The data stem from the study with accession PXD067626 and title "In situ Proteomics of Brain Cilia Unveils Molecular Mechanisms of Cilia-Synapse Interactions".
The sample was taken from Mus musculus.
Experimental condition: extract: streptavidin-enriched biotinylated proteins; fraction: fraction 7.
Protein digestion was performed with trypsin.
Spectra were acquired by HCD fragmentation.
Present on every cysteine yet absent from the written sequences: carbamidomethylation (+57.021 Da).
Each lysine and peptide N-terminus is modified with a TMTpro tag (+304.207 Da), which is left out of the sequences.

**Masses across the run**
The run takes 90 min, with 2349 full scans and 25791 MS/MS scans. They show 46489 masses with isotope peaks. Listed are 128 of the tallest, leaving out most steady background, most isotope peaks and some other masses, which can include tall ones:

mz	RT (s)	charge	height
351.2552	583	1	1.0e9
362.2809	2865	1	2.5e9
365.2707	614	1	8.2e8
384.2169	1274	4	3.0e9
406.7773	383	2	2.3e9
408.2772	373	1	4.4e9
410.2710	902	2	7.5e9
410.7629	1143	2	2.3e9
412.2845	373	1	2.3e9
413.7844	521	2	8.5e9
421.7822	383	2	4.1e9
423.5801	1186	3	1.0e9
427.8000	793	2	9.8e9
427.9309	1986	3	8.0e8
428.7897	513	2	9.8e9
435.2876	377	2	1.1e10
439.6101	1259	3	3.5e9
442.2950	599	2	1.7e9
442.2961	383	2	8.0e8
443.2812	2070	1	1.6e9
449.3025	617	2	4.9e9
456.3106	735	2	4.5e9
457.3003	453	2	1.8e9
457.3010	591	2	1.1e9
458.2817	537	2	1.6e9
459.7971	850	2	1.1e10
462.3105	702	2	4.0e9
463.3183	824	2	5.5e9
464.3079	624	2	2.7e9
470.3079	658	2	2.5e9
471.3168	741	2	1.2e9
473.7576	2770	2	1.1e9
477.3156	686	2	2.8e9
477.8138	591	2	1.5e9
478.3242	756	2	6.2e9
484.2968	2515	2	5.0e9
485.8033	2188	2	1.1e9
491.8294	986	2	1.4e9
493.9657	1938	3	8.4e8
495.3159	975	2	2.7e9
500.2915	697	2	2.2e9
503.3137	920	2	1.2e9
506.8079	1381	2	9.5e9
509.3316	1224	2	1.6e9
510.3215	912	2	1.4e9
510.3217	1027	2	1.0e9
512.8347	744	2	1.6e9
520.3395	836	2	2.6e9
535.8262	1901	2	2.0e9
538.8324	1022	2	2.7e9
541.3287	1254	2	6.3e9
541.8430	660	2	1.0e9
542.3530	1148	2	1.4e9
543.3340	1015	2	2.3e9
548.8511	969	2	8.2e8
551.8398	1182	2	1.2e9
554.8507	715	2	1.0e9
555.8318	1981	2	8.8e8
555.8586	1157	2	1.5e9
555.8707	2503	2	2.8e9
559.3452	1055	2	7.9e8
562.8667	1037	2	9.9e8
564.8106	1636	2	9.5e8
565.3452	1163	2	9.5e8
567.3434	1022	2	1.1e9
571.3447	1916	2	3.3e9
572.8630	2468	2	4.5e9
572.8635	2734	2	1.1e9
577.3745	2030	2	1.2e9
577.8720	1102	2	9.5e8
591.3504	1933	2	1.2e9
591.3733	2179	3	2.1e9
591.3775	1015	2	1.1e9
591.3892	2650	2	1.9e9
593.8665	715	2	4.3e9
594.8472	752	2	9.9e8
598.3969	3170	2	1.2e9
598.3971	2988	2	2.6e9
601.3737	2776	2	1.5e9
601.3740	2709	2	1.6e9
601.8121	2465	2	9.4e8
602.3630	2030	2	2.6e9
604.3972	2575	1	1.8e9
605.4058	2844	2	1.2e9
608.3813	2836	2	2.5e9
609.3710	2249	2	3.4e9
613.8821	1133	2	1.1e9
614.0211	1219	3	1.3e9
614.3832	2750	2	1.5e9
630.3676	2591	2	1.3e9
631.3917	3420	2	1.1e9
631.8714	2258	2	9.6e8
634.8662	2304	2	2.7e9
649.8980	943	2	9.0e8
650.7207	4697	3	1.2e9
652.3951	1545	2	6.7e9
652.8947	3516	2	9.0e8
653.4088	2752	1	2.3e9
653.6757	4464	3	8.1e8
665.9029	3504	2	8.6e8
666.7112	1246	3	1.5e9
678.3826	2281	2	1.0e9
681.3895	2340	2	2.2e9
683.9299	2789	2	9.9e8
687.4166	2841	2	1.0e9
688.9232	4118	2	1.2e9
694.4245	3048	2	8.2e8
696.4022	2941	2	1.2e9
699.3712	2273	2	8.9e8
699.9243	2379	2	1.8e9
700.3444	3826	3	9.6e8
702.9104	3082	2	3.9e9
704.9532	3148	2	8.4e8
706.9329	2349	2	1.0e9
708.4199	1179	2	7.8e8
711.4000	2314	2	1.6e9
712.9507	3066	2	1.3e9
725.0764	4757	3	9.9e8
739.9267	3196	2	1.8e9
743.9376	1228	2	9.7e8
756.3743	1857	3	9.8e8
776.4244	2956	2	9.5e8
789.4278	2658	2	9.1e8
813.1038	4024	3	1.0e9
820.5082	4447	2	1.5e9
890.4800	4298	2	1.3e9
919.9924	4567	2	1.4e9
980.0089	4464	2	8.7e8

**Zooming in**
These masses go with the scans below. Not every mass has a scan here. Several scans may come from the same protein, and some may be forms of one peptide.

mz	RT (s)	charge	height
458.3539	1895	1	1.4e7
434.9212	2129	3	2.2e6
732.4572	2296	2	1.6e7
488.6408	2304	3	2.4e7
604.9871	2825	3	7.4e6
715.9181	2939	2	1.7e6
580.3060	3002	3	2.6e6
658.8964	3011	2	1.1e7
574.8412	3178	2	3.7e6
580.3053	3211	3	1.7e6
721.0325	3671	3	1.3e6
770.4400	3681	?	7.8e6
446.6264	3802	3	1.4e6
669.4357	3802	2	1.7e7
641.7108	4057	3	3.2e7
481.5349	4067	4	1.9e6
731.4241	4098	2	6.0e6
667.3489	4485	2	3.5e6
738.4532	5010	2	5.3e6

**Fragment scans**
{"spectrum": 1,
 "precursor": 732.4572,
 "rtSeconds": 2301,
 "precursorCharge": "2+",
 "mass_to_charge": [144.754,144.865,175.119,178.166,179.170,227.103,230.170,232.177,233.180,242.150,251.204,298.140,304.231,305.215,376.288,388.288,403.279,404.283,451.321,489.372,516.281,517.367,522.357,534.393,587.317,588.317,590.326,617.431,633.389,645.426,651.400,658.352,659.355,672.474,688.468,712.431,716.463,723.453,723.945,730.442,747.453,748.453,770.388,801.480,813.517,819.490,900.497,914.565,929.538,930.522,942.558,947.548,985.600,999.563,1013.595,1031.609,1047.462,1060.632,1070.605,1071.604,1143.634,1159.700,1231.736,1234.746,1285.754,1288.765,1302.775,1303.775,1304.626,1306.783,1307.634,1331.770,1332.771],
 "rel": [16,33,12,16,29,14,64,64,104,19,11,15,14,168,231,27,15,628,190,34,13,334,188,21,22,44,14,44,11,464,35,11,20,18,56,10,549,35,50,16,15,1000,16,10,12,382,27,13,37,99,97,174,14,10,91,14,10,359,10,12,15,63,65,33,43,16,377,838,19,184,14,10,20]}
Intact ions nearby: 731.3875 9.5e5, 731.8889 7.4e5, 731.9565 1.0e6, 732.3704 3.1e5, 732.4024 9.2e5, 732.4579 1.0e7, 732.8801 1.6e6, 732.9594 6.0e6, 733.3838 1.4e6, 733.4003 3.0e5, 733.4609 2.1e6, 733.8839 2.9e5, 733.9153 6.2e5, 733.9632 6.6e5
Leading candidate: VIQAPEAK
Match probability: 99%
From: Importin-5 (Ipo5, Q8BKC5)
Matched peaks: 748.453: y4 | 404.283: b1 | 716.463: b4 | 645.426: b3 | 819.490: y5 | 1060.632: y7 | 517.367: b2 | 376.288: a1 | 451.321: y1 | 522.357: y2 | 947.548: y6 | 305.215: whole tag | 930.522: y6-NH3 | 942.558: b6 | 1013.595: b7 | 688.468: a4 | 723.945: parent-NH3(2+) | 617.431: a3 | 929.538: y6-H2O | 651.400: y3 | 723.453: parent-H2O(2+) | 489.372: a2 | 242.150: internal IQ | 730.442: y4-H2O | 298.140: internal APE | 227.103: internal PE | 985.600: a7 | 914.565: a6 | 813.517: b5 | 633.389: y3-H2O | 801.480: y5-H2O

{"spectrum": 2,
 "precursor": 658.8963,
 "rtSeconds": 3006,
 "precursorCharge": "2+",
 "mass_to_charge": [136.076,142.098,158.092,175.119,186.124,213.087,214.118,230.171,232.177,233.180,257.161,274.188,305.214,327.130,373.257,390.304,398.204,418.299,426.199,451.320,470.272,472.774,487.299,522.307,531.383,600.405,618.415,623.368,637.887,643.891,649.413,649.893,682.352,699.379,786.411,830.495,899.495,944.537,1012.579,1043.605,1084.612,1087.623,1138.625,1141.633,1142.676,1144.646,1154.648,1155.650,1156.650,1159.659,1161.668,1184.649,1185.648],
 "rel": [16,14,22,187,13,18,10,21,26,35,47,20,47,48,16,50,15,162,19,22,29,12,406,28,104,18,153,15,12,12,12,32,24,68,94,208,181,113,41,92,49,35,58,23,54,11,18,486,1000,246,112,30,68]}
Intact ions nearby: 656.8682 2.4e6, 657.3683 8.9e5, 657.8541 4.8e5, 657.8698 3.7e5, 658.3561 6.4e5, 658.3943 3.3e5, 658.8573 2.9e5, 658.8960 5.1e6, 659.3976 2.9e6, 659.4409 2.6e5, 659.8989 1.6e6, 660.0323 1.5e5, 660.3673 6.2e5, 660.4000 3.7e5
Leading candidate: LLSPDNVVR
Match probability: 99%
From: Importin-5 (Ipo5, Q8BKC5)
Matched peaks: 487.299: y4 | 830.495: b5 | 175.119: y1 | 899.495: y8 | 418.299: b1 | 618.415: b3 | 944.537: b6 | 531.383: b2 | 786.411: y7 | 1043.605: b7 | 699.379: y6 | 1142.676: b8 | 390.304: a1 | 327.130: internal PDN | 305.214: whole tag | 257.161: y2-NH3 | 649.893: parent-H2O(2+) | 470.272: y4-NH3 | 682.352: y6-NH3 | 158.092: y1-NH3 | 274.188: y2 | 426.199: internal PDNV | 213.087: internal PD | 600.405: b3-H2O | 373.257: y3 | 186.124: internal NV-CO | 214.118: internal NV

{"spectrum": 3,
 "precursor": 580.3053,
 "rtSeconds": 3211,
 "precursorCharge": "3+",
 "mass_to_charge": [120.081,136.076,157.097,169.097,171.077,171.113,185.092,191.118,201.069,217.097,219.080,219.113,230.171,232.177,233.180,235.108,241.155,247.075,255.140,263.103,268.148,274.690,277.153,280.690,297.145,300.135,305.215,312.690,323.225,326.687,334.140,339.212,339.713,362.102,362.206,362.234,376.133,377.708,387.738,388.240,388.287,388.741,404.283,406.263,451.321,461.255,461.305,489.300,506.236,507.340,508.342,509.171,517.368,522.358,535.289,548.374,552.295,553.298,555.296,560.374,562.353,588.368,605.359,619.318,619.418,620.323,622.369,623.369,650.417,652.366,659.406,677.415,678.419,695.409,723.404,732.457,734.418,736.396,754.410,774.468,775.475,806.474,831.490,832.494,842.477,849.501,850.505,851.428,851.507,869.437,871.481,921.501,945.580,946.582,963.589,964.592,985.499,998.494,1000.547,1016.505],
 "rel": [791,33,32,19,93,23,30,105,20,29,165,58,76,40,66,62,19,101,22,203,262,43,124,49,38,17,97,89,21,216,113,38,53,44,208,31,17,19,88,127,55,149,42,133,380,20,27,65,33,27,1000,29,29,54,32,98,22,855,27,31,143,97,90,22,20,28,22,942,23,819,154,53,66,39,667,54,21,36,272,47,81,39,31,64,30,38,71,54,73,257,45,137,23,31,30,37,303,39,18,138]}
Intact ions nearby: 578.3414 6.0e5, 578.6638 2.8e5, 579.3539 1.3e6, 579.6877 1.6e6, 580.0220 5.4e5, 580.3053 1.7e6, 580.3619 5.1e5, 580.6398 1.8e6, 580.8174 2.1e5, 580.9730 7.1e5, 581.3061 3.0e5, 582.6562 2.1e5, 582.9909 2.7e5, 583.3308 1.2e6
Leading candidate: TM(ox)VAFDMDGK
Match probability: 99%
From: N-alpha-acetyltransferase 35, NatC auxiliary subunit (Naa35, Q6PHQ8)
Matched peaks: 508.342: y2 | 623.369: y3 | 553.298: b2 | 652.366: b3 | 120.081: Imm-F | 723.404: b4 | 451.321: y1 | 985.499: b6 | 754.410: y4 | 869.437: y5 | 263.103: internal FD | 219.080: internal DM-CO | 659.406: b4-CH4SO | 1016.505: y6 | 921.501: b6-CH4SO | 406.263: b1 | 334.140: internal AFD | 191.118: internal AF-CO | 247.075: internal DM | 305.215: whole tag | 588.368: b3-CH4SO | 605.359: y3-H2O | 489.300: b2-CH4SO | 235.108: internal FD-CO | 219.113: internal AF | 851.428: y5-H2O | 362.102: internal DMD | 695.409: a4 | 998.494: y6-H2O | 806.474: b5-CH4SO | 736.396: y4-H2O | 535.289: b2-H2O | 509.171: internal FDMD | 171.113: internal VA | 377.708: y4(2+)

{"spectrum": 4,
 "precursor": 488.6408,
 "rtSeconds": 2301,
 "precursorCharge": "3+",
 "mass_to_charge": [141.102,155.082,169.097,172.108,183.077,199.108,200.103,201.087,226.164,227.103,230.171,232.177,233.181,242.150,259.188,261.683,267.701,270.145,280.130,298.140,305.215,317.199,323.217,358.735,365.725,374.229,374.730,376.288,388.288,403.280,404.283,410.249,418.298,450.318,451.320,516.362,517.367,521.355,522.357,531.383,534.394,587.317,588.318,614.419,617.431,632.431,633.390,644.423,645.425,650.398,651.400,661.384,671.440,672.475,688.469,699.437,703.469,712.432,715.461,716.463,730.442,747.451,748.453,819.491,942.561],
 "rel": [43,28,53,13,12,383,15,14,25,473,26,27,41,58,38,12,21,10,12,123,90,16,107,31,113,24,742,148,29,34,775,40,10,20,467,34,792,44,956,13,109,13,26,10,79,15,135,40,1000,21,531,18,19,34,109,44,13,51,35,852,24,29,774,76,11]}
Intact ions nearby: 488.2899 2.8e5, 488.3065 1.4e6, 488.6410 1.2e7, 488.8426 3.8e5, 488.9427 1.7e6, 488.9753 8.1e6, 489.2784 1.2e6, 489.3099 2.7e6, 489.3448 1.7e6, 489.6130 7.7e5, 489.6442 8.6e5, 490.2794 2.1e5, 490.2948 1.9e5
Same neutral mass as scan 1, in a different charge state and at about the same time. Recurring here: scan 1's b3, b4, b6, y1, y2, y3, y4 and y5.
Leading candidate: VIQAPEAK
Match probability: 99%
From: Importin-5 (Ipo5, Q8BKC5)
Matched peaks: 645.425: b3 | 522.357: y2 | 716.463: b4 | 517.367: b2 | 404.283: b1 | 748.453: y4 | 374.730: y4(2+) | 651.400: y3 | 227.103: internal PE | 451.320: y1 | 199.108: internal PE-CO | 376.288: a1 | 633.390: y3-H2O | 298.140: internal APE | 365.725: y4-H2O(2+) | 688.469: a4 | 305.215: whole tag | 617.431: a3 | 819.491: y5 | 242.150: internal IQ | 169.097: internal AP | 699.437: b4-NH3 | 141.102: internal AP-CO | 410.249: y5(2+) | 226.164: y1(2+) | 730.442: y4-H2O | 317.199: y3-H2O(2+) | 200.103: internal QA | 201.087: internal EA | 172.108: internal QA-CO | 183.077: internal EA-H2O | 261.683: y2(2+) | 280.130: internal APE-H2O | 942.561: b6

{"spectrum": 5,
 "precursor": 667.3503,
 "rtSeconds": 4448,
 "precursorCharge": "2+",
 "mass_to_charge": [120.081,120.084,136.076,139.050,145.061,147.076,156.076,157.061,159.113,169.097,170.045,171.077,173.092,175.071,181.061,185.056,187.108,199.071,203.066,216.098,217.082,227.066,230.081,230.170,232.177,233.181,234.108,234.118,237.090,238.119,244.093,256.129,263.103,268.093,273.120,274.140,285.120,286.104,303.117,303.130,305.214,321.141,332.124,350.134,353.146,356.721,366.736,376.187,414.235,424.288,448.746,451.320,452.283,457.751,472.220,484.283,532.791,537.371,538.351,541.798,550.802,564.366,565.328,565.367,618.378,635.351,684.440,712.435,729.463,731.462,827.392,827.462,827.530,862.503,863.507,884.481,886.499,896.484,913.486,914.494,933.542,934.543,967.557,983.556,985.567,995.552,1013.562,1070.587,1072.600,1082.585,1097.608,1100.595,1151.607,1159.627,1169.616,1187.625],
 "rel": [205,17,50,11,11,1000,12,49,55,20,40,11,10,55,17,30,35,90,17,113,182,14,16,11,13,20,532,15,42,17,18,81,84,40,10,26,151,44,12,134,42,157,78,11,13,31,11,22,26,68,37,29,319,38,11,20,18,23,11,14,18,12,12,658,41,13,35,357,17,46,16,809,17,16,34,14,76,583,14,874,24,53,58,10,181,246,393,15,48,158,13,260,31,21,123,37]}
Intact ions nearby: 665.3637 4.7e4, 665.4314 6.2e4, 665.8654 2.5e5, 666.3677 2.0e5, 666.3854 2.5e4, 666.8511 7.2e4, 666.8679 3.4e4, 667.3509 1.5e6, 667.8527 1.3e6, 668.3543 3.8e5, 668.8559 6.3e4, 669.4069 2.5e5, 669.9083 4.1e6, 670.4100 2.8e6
Leading candidate: FLFDSVSSQ
Match probability: 99%
From: Importin-5 (Ipo5, Q8BKC5)
Matched peaks: 147.076: y1 | 914.494: b5 | 827.462: b4 | 565.367: b2 | 896.484: b5-H2O | 234.108: y2 | 1013.562: b6 | 712.435: b3 | 452.283: b1 | 1100.595: b7 | 995.552: b6-H2O | 120.081: Imm-F | 217.082: y2-NH3 | 985.567: a6 | 1082.585: b7-H2O | 321.141: y3 | 303.130: y3-H2O | 1169.616: b8-H2O | 216.098: y2-H2O | 263.103: internal FD | 256.129: internal SVS-H2O | 332.124: internal FDS-H2O | 886.499: a5 | 424.288: a1 | 159.113: internal SV-CO | 175.071: internal SS | 157.061: internal SS-H2O | 1072.600: a7 | 305.214: whole tag | 1187.625: b8 | 187.108: internal SV | 684.440: a3 | 185.056: internal DS-H2O | 274.140: internal SVS | 537.371: a2 | 376.187: internal LFD | 1159.627: a8 | 169.097: internal SV-H2O | 203.066: internal DS | 350.134: internal FDS

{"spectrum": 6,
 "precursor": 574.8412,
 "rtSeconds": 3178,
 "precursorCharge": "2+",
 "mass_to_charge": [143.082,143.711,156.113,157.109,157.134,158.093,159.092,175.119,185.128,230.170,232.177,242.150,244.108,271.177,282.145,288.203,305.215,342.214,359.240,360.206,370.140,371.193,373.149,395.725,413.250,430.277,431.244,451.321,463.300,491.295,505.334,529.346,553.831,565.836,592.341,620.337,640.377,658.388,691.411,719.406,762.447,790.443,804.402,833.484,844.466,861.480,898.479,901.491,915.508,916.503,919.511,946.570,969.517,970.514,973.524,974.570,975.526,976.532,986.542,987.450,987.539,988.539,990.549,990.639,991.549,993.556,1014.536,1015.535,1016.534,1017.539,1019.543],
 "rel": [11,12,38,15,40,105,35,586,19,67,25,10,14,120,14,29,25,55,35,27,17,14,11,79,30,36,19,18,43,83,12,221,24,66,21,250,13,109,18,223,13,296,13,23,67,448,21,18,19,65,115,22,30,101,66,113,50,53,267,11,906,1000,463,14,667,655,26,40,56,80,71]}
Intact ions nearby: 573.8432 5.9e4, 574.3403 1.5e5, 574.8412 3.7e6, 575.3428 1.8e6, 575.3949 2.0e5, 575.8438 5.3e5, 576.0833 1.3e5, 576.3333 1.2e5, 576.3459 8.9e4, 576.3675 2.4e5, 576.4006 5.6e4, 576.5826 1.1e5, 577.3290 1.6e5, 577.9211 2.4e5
Leading candidate: WEVAALR
Match probability: 99%
From: Cytochrome b-c1 complex subunit 2, mitochondrial (Uqcrc2, Q9DB77)
Matched peaks: 175.119: y1 | 861.480: b5 | 790.443: b4 | 620.337: b2 | 719.406: b3 | 529.346: y5 | 271.177: y2-NH3 | 974.570: b6 | 658.388: y6 | 158.093: y1-NH3 | 491.295: b1 | 565.836: parent-H2O(2+) | 342.214: y3-NH3 | 463.300: a1 | 430.277: y4 | 359.240: y3 | 159.092: Imm-W | 413.250: y4-NH3 | 288.203: y2 | 305.215: whole tag | 833.484: a5 | 946.570: a6 | 592.341: a2 | 691.411: a3 | 157.109: y1-H2O | 371.193: internal EVAA | 640.377: y6-H2O | 762.447: a4 | 242.150: internal VAA

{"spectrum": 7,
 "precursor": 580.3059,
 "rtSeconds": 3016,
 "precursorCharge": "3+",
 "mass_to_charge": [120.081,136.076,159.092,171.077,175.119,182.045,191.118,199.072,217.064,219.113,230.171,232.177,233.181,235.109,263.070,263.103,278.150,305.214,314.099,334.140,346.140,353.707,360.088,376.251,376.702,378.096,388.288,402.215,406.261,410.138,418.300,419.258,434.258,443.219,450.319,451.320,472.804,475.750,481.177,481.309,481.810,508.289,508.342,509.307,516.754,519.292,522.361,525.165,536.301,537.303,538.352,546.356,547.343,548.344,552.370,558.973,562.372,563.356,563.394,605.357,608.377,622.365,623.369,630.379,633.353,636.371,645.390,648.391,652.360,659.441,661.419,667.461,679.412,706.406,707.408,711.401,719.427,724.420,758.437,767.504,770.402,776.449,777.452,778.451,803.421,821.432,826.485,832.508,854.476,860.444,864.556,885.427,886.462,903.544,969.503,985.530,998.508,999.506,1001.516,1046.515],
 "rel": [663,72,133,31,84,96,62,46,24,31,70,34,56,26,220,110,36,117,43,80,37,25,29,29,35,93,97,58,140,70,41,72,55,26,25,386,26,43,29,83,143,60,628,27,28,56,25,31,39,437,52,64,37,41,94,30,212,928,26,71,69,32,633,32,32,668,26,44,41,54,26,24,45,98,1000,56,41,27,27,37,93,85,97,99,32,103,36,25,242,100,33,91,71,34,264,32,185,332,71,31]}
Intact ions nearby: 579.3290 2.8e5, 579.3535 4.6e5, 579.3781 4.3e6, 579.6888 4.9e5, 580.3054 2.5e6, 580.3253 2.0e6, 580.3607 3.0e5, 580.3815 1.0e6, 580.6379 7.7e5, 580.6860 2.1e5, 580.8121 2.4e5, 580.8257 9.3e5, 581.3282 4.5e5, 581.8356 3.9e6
Same precursor as scan 3, but 3 min earlier. A modification may sit on another residue here, which would move the fragments between the two sites. The peaks in common include that scan's b1, y1, y2 and y3.
Leading candidate: TMVAFDM(ox)DGK
Match probability: 99%
From: N-alpha-acetyltransferase 35, NatC auxiliary subunit (Naa35, Q6PHQ8)
Matched peaks: 707.408: b4 | 636.371: b3 | 120.081: Imm-F | 623.369: y3 | 508.342: y2 | 537.303: b2 | 451.320: y1 | 969.503: b6 | 854.476: b5 | 263.070: internal DM(ox) | 406.261: b1 | 305.214: whole tag | 263.103: internal FD | 821.432: y5-CH4SO | 706.406: y4-CH4SO | 378.096: internal DM(ox)D | 770.402: y4 | 885.427: y5 | 334.140: internal AFD | 605.357: y3-H2O | 410.138: internal FDM(ox) | 608.377: a3 | 191.118: internal AF-CO | 519.292: b2-H2O | 679.412: a4 | 826.485: a5 | 376.702: y4-H2O(2+) | 525.165: internal FDM(ox)D | 219.113: internal AF | 558.973: parent-CH4SO(3+) | 481.177: internal AFDM(ox) | 516.754: y6(2+) | 509.307: a2 | 443.219: y5(2+) | 235.109: internal FD-CO

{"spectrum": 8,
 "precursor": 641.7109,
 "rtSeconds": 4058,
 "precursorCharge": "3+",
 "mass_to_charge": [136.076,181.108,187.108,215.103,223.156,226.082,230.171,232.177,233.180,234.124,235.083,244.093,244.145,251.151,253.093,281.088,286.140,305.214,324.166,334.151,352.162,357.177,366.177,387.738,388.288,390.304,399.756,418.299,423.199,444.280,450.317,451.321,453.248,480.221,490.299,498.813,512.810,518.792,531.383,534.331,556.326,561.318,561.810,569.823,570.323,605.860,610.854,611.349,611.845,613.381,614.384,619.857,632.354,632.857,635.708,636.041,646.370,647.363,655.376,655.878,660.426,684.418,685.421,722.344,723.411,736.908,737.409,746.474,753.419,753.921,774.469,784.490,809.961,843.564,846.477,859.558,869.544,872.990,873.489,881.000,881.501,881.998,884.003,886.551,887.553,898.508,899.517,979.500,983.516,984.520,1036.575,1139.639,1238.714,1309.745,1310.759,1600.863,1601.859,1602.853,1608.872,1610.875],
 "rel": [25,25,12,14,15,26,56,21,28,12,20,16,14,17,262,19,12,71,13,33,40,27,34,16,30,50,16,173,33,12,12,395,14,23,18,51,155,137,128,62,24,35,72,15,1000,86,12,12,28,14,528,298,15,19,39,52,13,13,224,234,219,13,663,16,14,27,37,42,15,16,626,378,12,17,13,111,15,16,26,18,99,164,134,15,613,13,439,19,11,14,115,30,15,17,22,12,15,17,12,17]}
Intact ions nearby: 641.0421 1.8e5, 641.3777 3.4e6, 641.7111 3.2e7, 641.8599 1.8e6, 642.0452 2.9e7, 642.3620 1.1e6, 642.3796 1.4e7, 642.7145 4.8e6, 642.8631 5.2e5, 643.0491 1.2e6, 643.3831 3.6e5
Leading candidate: IIENLHDVAYK
Match probability: 99%
From: Cytochrome b-c1 complex subunit 2, mitochondrial (Uqcrc2, Q9DB77)
Matched peaks: 570.323: b7(2+) | 685.421: y3 | 774.469: b4 | 887.553: b5 | 614.384: y2 | 899.517: y5 | 451.321: y1 | 784.490: y4 | 619.857: b8(2+) | 253.093: internal HD | 655.878: b9(2+) 13C | 655.376: b9(2+) | 660.426: b3 | 418.299: b1 | 512.810: b6(2+) | 518.792: y6(2+) | 531.383: b2 | 1036.575: y6 | 859.558: a5 | 881.501: y5-H2O | 561.810: b7-NH3(2+) | 305.214: whole tag | 636.041: parent-NH3(3+) | 390.304: a1 | 746.474: a4 | 352.162: internal HDV | 635.708: parent-H2O(3+) | 737.409: b10(2+) 13C | 561.318: b7-H2O(2+) | 366.177: internal LHD | 423.199: internal HDVA | 1139.639: b7 | 736.908: b10(2+) | 357.177: internal IEN | 226.082: internal EN-H2O | 136.076: Imm-Y | 480.221: internal NLHD | 1310.759: b9 13C | 632.857: y8(2+) 13C | 251.151: internal LH | 1309.745: b9 | 244.093: internal EN | 753.921: y10(2+) 13C | 632.354: y8(2+) | 223.156: internal LH-CO | 753.419: y10(2+) | 1238.714: b8 | 869.544: b5-H2O | 215.103: internal DV | 646.370: b9-H2O(2+) | 611.349: b8-NH3(2+) | 286.140: internal DVA | 610.854: b8-H2O(2+) | 187.108: internal DV-CO

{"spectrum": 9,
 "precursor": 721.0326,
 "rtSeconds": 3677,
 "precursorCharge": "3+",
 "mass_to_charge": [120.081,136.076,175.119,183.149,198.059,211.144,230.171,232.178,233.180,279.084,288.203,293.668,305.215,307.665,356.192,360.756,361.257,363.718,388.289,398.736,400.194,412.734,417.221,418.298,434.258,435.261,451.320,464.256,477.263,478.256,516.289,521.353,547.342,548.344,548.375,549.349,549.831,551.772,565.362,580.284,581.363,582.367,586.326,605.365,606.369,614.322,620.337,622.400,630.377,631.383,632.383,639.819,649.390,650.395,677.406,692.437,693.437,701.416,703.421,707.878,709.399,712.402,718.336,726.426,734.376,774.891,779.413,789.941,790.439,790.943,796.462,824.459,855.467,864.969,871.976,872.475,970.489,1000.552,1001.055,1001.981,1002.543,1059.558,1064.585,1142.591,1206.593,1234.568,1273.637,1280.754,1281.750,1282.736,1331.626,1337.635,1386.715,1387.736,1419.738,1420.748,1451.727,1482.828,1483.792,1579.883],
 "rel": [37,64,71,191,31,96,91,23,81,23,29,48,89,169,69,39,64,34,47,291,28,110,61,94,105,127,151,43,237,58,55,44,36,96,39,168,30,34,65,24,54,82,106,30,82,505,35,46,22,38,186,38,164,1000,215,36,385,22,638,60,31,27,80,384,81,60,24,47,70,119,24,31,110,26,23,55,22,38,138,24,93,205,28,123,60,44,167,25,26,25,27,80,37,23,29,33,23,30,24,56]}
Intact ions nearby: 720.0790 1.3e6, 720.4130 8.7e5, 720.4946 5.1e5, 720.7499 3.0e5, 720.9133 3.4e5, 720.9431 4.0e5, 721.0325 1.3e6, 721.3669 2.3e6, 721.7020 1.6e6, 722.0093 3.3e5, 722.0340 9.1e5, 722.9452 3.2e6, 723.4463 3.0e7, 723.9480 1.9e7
Leading candidate: GDHPIMM(ox)GFEPLVNQR
Match probability: 98%
From: N-alpha-acetyltransferase 35, NatC auxiliary subunit (Naa35, Q6PHQ8)
Matched peaks: 614.322: b3 | 726.426: y6 | 477.263: b2 | 1059.558: y9 | 307.665: b3(2+) | 1273.637: y11-CH4SO | 1142.591: y10-CH4SO | 855.467: y7 | 412.734: b5(2+) | 586.326: a3 | 1002.543: y8 | 305.215: whole tag | 718.336: b10(2+) | 1337.635: y11 | 175.119: y1 | 356.192: b4(2+) | 417.221: y3 | 1206.593: y10 | 478.256: b6(2+) | 516.289: y4 | 1386.715: y12-CH4SO | 120.081: Imm-F | 363.718: y6(2+) | 551.772: b7(2+) | 824.459: b5 | 709.399: y6-NH3 | 400.194: y3-NH3 | 796.462: a5 | 580.284: b8(2+)

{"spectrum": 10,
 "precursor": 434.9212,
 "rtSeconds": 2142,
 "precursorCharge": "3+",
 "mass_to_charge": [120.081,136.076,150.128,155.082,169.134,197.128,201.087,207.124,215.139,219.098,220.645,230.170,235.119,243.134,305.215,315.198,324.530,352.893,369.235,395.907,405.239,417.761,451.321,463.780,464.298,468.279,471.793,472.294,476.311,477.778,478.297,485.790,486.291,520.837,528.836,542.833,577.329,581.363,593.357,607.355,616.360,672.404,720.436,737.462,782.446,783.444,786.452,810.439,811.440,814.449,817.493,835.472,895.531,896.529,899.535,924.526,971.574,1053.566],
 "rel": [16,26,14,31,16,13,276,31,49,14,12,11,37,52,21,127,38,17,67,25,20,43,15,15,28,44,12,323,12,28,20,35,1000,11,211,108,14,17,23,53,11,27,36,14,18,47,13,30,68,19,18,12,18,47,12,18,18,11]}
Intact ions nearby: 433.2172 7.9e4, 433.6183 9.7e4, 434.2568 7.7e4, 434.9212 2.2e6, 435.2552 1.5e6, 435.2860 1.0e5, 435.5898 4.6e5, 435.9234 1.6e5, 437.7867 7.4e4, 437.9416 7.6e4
Leading candidate: YLRPHLEA
Match probability: 99%
From: Importin-5 (Ipo5, Q8BKC5)
Matched peaks: 486.291: b5(2+) | 201.087: y2-H2O | 542.833: b6(2+) | 369.235: b3(2+) | 607.355: b7(2+) | 243.134: internal LE | 215.139: internal LE-CO | 468.279: b1 | 417.761: b4(2+) | 235.119: internal PH | 720.436: b3-NH3 | 207.124: internal PH-CO | 477.778: b5-NH3(2+) | 136.076: Imm-Y | 305.215: whole tag | 817.493: b4-NH3 | 971.574: b5 | 581.363: b2 | 219.098: y2 | 737.462: b3 | 835.472: y7

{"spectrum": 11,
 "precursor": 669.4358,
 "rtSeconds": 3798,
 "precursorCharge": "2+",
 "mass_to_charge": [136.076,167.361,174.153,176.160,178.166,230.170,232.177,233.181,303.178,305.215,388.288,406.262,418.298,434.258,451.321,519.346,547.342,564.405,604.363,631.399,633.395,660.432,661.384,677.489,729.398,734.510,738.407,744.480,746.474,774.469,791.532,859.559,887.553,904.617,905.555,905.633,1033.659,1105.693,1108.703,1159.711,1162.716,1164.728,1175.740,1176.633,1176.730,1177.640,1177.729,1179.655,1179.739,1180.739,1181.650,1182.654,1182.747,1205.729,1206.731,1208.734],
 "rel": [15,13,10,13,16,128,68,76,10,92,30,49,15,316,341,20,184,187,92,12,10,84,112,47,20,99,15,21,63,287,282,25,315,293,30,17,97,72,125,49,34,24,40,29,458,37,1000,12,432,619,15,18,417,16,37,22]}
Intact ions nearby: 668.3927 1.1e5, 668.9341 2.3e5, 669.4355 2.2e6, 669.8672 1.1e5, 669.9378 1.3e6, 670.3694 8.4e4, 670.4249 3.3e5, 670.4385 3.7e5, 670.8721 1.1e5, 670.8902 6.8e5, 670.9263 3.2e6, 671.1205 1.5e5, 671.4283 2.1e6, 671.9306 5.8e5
Leading candidate: ELGGILK
Match probability: 75%
Other contenders: ELGGLLK (25%)
From: Importin-5 (Ipo5, Q8BKC5) (or a close relative)
Matched peaks (best match): 451.321: y1 | 434.258: b1 | 887.553: b6 | 904.617: y6 | 774.469: b5 | 791.532: y5 | 564.405: y2 | 547.342: b2 | 661.384: b4 | 734.510: y4 | 305.215: whole tag | 604.363: b3 | 660.432: parent-H2O(2+) | 746.474: a5 | 406.262: a1 | 677.489: y3 | 859.559: a6 | 519.346: a2

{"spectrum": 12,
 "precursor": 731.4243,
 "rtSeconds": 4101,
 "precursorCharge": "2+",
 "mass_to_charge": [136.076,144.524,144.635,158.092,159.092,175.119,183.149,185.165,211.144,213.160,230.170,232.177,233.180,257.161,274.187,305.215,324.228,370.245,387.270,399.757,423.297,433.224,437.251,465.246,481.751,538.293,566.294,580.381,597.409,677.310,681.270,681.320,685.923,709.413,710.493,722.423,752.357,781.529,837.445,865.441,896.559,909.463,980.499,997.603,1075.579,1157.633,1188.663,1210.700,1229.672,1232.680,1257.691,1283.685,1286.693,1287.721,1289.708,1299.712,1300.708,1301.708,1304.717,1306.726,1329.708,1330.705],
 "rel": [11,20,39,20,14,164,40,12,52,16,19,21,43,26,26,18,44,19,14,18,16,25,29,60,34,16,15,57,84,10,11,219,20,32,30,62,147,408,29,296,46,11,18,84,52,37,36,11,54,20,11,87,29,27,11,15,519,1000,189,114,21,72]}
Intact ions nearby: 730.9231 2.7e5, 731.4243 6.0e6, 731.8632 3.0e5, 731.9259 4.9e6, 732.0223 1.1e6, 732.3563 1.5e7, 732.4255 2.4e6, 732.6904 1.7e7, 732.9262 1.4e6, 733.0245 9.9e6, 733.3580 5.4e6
Leading candidate: CTDALPLLVR
Match probability: 99%
From: Importin-5 (Ipo5, Q8BKC5)
Matched peaks: 781.529: y7 | 865.441: b5 | 681.320: b3 | 175.119: y1 | 752.357: b4 | 997.603: y9 | 597.409: y5 | 722.423: parent-H2O(2+) | 465.246: b1 | 580.381: y5-NH3 | 211.144: internal LP | 1075.579: b7 | 896.559: y8 | 324.228: internal LPL | 183.149: internal LP-CO | 1188.663: b8 | 710.493: y6 | 837.445: a5 | 437.251: a1 | 1287.721: b9 | 257.161: y2-NH3 | 274.187: y2 | 158.092: y1-NH3 | 370.245: y3-NH3 | 305.215: whole tag | 213.160: internal LV | 538.293: a2 | 423.297: internal PLLV | 566.294: b2 | 387.270: y3 | 185.165: internal LV-CO

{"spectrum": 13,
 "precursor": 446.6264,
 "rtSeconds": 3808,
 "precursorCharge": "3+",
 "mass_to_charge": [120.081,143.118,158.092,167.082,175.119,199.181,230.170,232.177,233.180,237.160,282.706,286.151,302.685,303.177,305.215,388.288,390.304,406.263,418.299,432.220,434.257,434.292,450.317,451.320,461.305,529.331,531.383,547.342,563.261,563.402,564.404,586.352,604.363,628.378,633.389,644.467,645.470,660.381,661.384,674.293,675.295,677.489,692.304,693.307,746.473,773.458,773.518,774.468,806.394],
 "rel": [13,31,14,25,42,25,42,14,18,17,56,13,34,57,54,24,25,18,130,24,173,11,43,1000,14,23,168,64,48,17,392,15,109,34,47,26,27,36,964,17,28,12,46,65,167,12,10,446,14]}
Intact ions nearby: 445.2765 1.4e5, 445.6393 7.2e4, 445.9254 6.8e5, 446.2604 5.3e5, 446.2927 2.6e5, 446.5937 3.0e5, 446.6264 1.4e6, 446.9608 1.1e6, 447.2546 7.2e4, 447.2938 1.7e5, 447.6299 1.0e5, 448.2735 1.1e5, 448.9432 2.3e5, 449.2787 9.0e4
Leading candidate: ELGGILK
Match probability: 75%
Other contenders: ELGGLLK (25%)
From: Importin-5 (Ipo5, Q8BKC5) (or a close relative)
Matched peaks (best match): 451.320: y1 | 661.384: b4 | 774.468: b5 | 564.404: y2 | 434.257: b1 | 746.473: a5 | 604.363: b3 | 547.342: b2 | 282.706: y2(2+) | 305.215: whole tag | 633.389: a4 | 529.331: b2-H2O | 406.263: a1 | 586.352: b3-H2O | 677.489: y3 | 434.292: y1-NH3

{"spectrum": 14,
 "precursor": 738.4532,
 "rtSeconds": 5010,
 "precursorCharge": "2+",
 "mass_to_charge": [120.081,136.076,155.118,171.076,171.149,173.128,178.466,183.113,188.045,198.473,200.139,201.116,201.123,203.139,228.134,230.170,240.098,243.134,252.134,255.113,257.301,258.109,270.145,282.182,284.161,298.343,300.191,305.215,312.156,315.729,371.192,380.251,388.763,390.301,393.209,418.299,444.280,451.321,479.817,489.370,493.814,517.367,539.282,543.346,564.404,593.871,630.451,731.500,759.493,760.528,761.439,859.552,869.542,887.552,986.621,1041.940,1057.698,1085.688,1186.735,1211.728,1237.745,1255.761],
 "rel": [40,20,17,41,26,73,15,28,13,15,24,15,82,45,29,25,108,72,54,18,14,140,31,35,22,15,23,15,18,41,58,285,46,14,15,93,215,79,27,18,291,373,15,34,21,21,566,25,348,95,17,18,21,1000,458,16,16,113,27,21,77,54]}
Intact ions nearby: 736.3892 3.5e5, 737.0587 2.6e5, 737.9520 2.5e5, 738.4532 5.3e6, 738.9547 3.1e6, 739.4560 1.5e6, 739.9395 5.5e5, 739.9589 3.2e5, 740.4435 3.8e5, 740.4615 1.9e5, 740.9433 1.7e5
Leading candidate: LVLEQVVTSIA
Match probability: 99%
From: Importin-5 (Ipo5, Q8BKC5)
Matched peaks: 887.552: b5 | 630.451: b3 | 986.621: b6 | 517.367: b2 | 759.493: b4 | 258.109: internal EQ | 1085.688: b7 | 240.098: internal EQ-H2O | 418.299: b1 | 201.123: internal VT | 173.128: internal VT-CO | 243.134: internal LE | 371.192: internal LEQ | 1255.761: b9-H2O | 203.139: y2 | 282.182: internal VVT-H2O | 228.134: internal QV | 183.113: internal VT-H2O | 1186.735: b8 | 731.500: a4 | 200.139: internal QV-CO | 300.191: internal VVT | 869.542: b5-H2O | 489.370: a2 | 859.552: a5 | 1057.698: a7 | 305.215: whole tag | 390.301: a1

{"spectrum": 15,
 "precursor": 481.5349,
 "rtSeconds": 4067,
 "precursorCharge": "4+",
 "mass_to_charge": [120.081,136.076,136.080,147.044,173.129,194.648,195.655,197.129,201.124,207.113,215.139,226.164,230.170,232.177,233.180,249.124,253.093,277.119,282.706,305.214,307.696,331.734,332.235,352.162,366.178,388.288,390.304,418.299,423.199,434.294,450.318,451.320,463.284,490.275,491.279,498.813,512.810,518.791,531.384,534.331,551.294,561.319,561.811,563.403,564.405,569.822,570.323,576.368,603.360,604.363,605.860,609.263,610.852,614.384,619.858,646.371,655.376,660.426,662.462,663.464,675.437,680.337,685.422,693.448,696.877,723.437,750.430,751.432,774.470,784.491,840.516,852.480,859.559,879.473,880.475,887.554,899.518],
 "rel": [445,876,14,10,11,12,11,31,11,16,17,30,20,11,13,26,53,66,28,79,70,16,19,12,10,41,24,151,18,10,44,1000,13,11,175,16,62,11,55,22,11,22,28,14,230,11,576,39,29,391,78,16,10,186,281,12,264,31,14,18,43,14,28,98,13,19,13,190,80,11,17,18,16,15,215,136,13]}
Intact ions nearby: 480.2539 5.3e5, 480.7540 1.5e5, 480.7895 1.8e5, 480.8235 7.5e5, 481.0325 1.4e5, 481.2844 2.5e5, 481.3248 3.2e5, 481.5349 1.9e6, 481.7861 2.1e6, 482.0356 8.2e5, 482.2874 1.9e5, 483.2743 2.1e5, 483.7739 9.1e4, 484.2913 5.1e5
The same neutral mass as scan 8, at another charge and at about the same time. Recurring here: scan 8's b8(2+), b9(2+), y1, y2, y3, y4, y5 and y6(2+).
Leading candidate: IIENLHDVAYK
Match probability: 99%
From: Cytochrome b-c1 complex subunit 2, mitochondrial (Uqcrc2, Q9DB77)
Matched peaks: 451.320: y1 | 136.076: Imm-Y | 570.323: b7(2+) | 619.858: b8(2+) | 655.376: b9(2+) | 614.384: y2 | 418.299: b1 | 887.554: b5 | 774.470: b4 | 305.214: whole tag | 307.696: y2(2+) | 512.810: b6(2+) | 531.384: b2 | 253.093: internal HD | 660.426: b3 | 226.164: y1(2+) | 561.811: b7-NH3(2+) | 685.422: y3 | 390.304: a1 | 561.319: b7-H2O(2+) | 423.199: internal HDVA | 859.559: a5 | 696.877: y9(2+) | 899.518: y5 | 352.162: internal HDV | 646.371: b9-H2O(2+) | 518.791: y6(2+) | 784.491: y4 | 366.178: internal LHD | 610.852: b8-H2O(2+) | 434.294: y1-NH3

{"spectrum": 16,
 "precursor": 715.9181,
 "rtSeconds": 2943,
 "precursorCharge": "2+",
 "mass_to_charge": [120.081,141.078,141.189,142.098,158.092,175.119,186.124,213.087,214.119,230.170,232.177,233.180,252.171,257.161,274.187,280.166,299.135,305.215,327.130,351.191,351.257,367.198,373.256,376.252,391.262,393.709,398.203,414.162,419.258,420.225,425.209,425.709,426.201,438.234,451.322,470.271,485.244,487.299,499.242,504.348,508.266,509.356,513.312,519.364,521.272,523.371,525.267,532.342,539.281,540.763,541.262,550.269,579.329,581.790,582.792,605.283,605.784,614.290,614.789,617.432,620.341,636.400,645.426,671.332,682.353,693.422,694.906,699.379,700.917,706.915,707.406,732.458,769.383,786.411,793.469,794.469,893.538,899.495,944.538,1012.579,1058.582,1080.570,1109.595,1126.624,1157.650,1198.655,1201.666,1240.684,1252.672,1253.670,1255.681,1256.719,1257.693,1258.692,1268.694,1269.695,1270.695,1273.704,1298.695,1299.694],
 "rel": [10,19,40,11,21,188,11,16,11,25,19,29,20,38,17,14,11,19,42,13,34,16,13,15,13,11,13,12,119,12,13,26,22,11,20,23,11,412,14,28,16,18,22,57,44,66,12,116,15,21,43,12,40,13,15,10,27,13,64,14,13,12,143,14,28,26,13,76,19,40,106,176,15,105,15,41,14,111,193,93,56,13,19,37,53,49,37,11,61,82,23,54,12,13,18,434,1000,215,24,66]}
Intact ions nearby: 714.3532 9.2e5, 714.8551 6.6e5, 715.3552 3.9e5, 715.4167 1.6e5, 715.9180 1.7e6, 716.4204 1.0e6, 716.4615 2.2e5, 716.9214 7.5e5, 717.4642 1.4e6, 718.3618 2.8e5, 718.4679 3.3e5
Relative to scan 2, this peptide measures about 114.04 Da heavier. The peaks in common include scan 2's y1, y2, y3, y4, y6, y7 and y8. Moved by the same mass: scan 2's b1 to 532.342 (b2 here), b2 to 645.426 (b3 here), b3 to 732.458 (b4 here), b5 to 944.538 (b6 here), b6 to 1058.582 (b7 here).
Leading candidate: NLLSPDNVVR
Match probability: 99%
From: Importin-5 (Ipo5, Q8BKC5)
Matched peaks: 487.299: y4 | 944.538: b6 | 175.119: y1 | 732.458: b4 | 645.426: b3 | 419.258: b1 | 532.342: b2 | 899.495: y8 | 707.406: parent-NH3(2+) | 786.411: y7 | 1012.579: y9 | 699.379: y6 | 1058.582: b7 | 1256.719: b9 | 1157.650: b8 | 327.130: internal PDN | 706.915: parent-H2O(2+) | 257.161: y2-NH3 | 682.353: y6-NH3 | 504.348: a2 | 470.271: y4-NH3 | 426.201: internal PDNV | 158.092: y1-NH3 | 305.215: whole tag | 274.187: y2 | 213.087: internal PD | 769.383: y7-NH3 | 617.432: a3 | 391.262: a1 | 373.256: y3 | 414.162: internal SPDN | 525.267: internal PDNVV | 186.124: internal NV-CO | 393.709: y7(2+) | 214.119: internal NV

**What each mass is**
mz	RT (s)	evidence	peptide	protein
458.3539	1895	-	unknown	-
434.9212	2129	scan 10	YLRPHLEA	Ipo5
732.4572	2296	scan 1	VIQAPEAK	Ipo5
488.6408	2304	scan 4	VIQAPEAK	Ipo5
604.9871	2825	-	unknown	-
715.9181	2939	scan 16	NLLSPDNVVR	Ipo5
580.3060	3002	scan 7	TMVAFDM(ox)DGK	Naa35
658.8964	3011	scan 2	LLSPDNVVR	Ipo5
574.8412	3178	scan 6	WEVAALR	Uqcrc2
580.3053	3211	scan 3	TM(ox)VAFDMDGK	Naa35
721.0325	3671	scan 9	GDHPIMM(ox)GFEPLVNQR	Naa35
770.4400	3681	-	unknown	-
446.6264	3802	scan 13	ELGGILK (I or L uncertain)	Ipo5 (or a close relative)
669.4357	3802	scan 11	ELGGILK (I or L uncertain)	Ipo5 (or a close relative)
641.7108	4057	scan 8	IIENLHDVAYK	Uqcrc2
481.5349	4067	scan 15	IIENLHDVAYK	Uqcrc2
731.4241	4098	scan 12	CTDALPLLVR	Ipo5
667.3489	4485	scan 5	FLFDSVSSQ	Ipo5
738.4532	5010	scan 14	LVLEQVVTSIA	Ipo5

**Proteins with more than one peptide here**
- Scans 1, 2, 4, 5, 10, 11, 12, 13, 14 and 16: 8 peptides of Importin-5 (Ipo5, Q8BKC5). These scans cover residues 17-26, 135-143, 250-257, 507-517, 792-798 and 944-961 of its 1097 residues. 1 of the peptides could also come from a close relative.
- Scans 3, 7 and 9: 2 peptides of N-alpha-acetyltransferase 35, NatC auxiliary subunit (Naa35, Q6PHQ8). These scans cover residues 292-307 and 592-601 of its 725 residues.
- Scans 6, 8 and 15: 2 peptides of Cytochrome b-c1 complex subunit 2, mitochondrial (Uqcrc2, Q9DB77). These scans cover residues 149-155 and 173-183 of its 453 residues.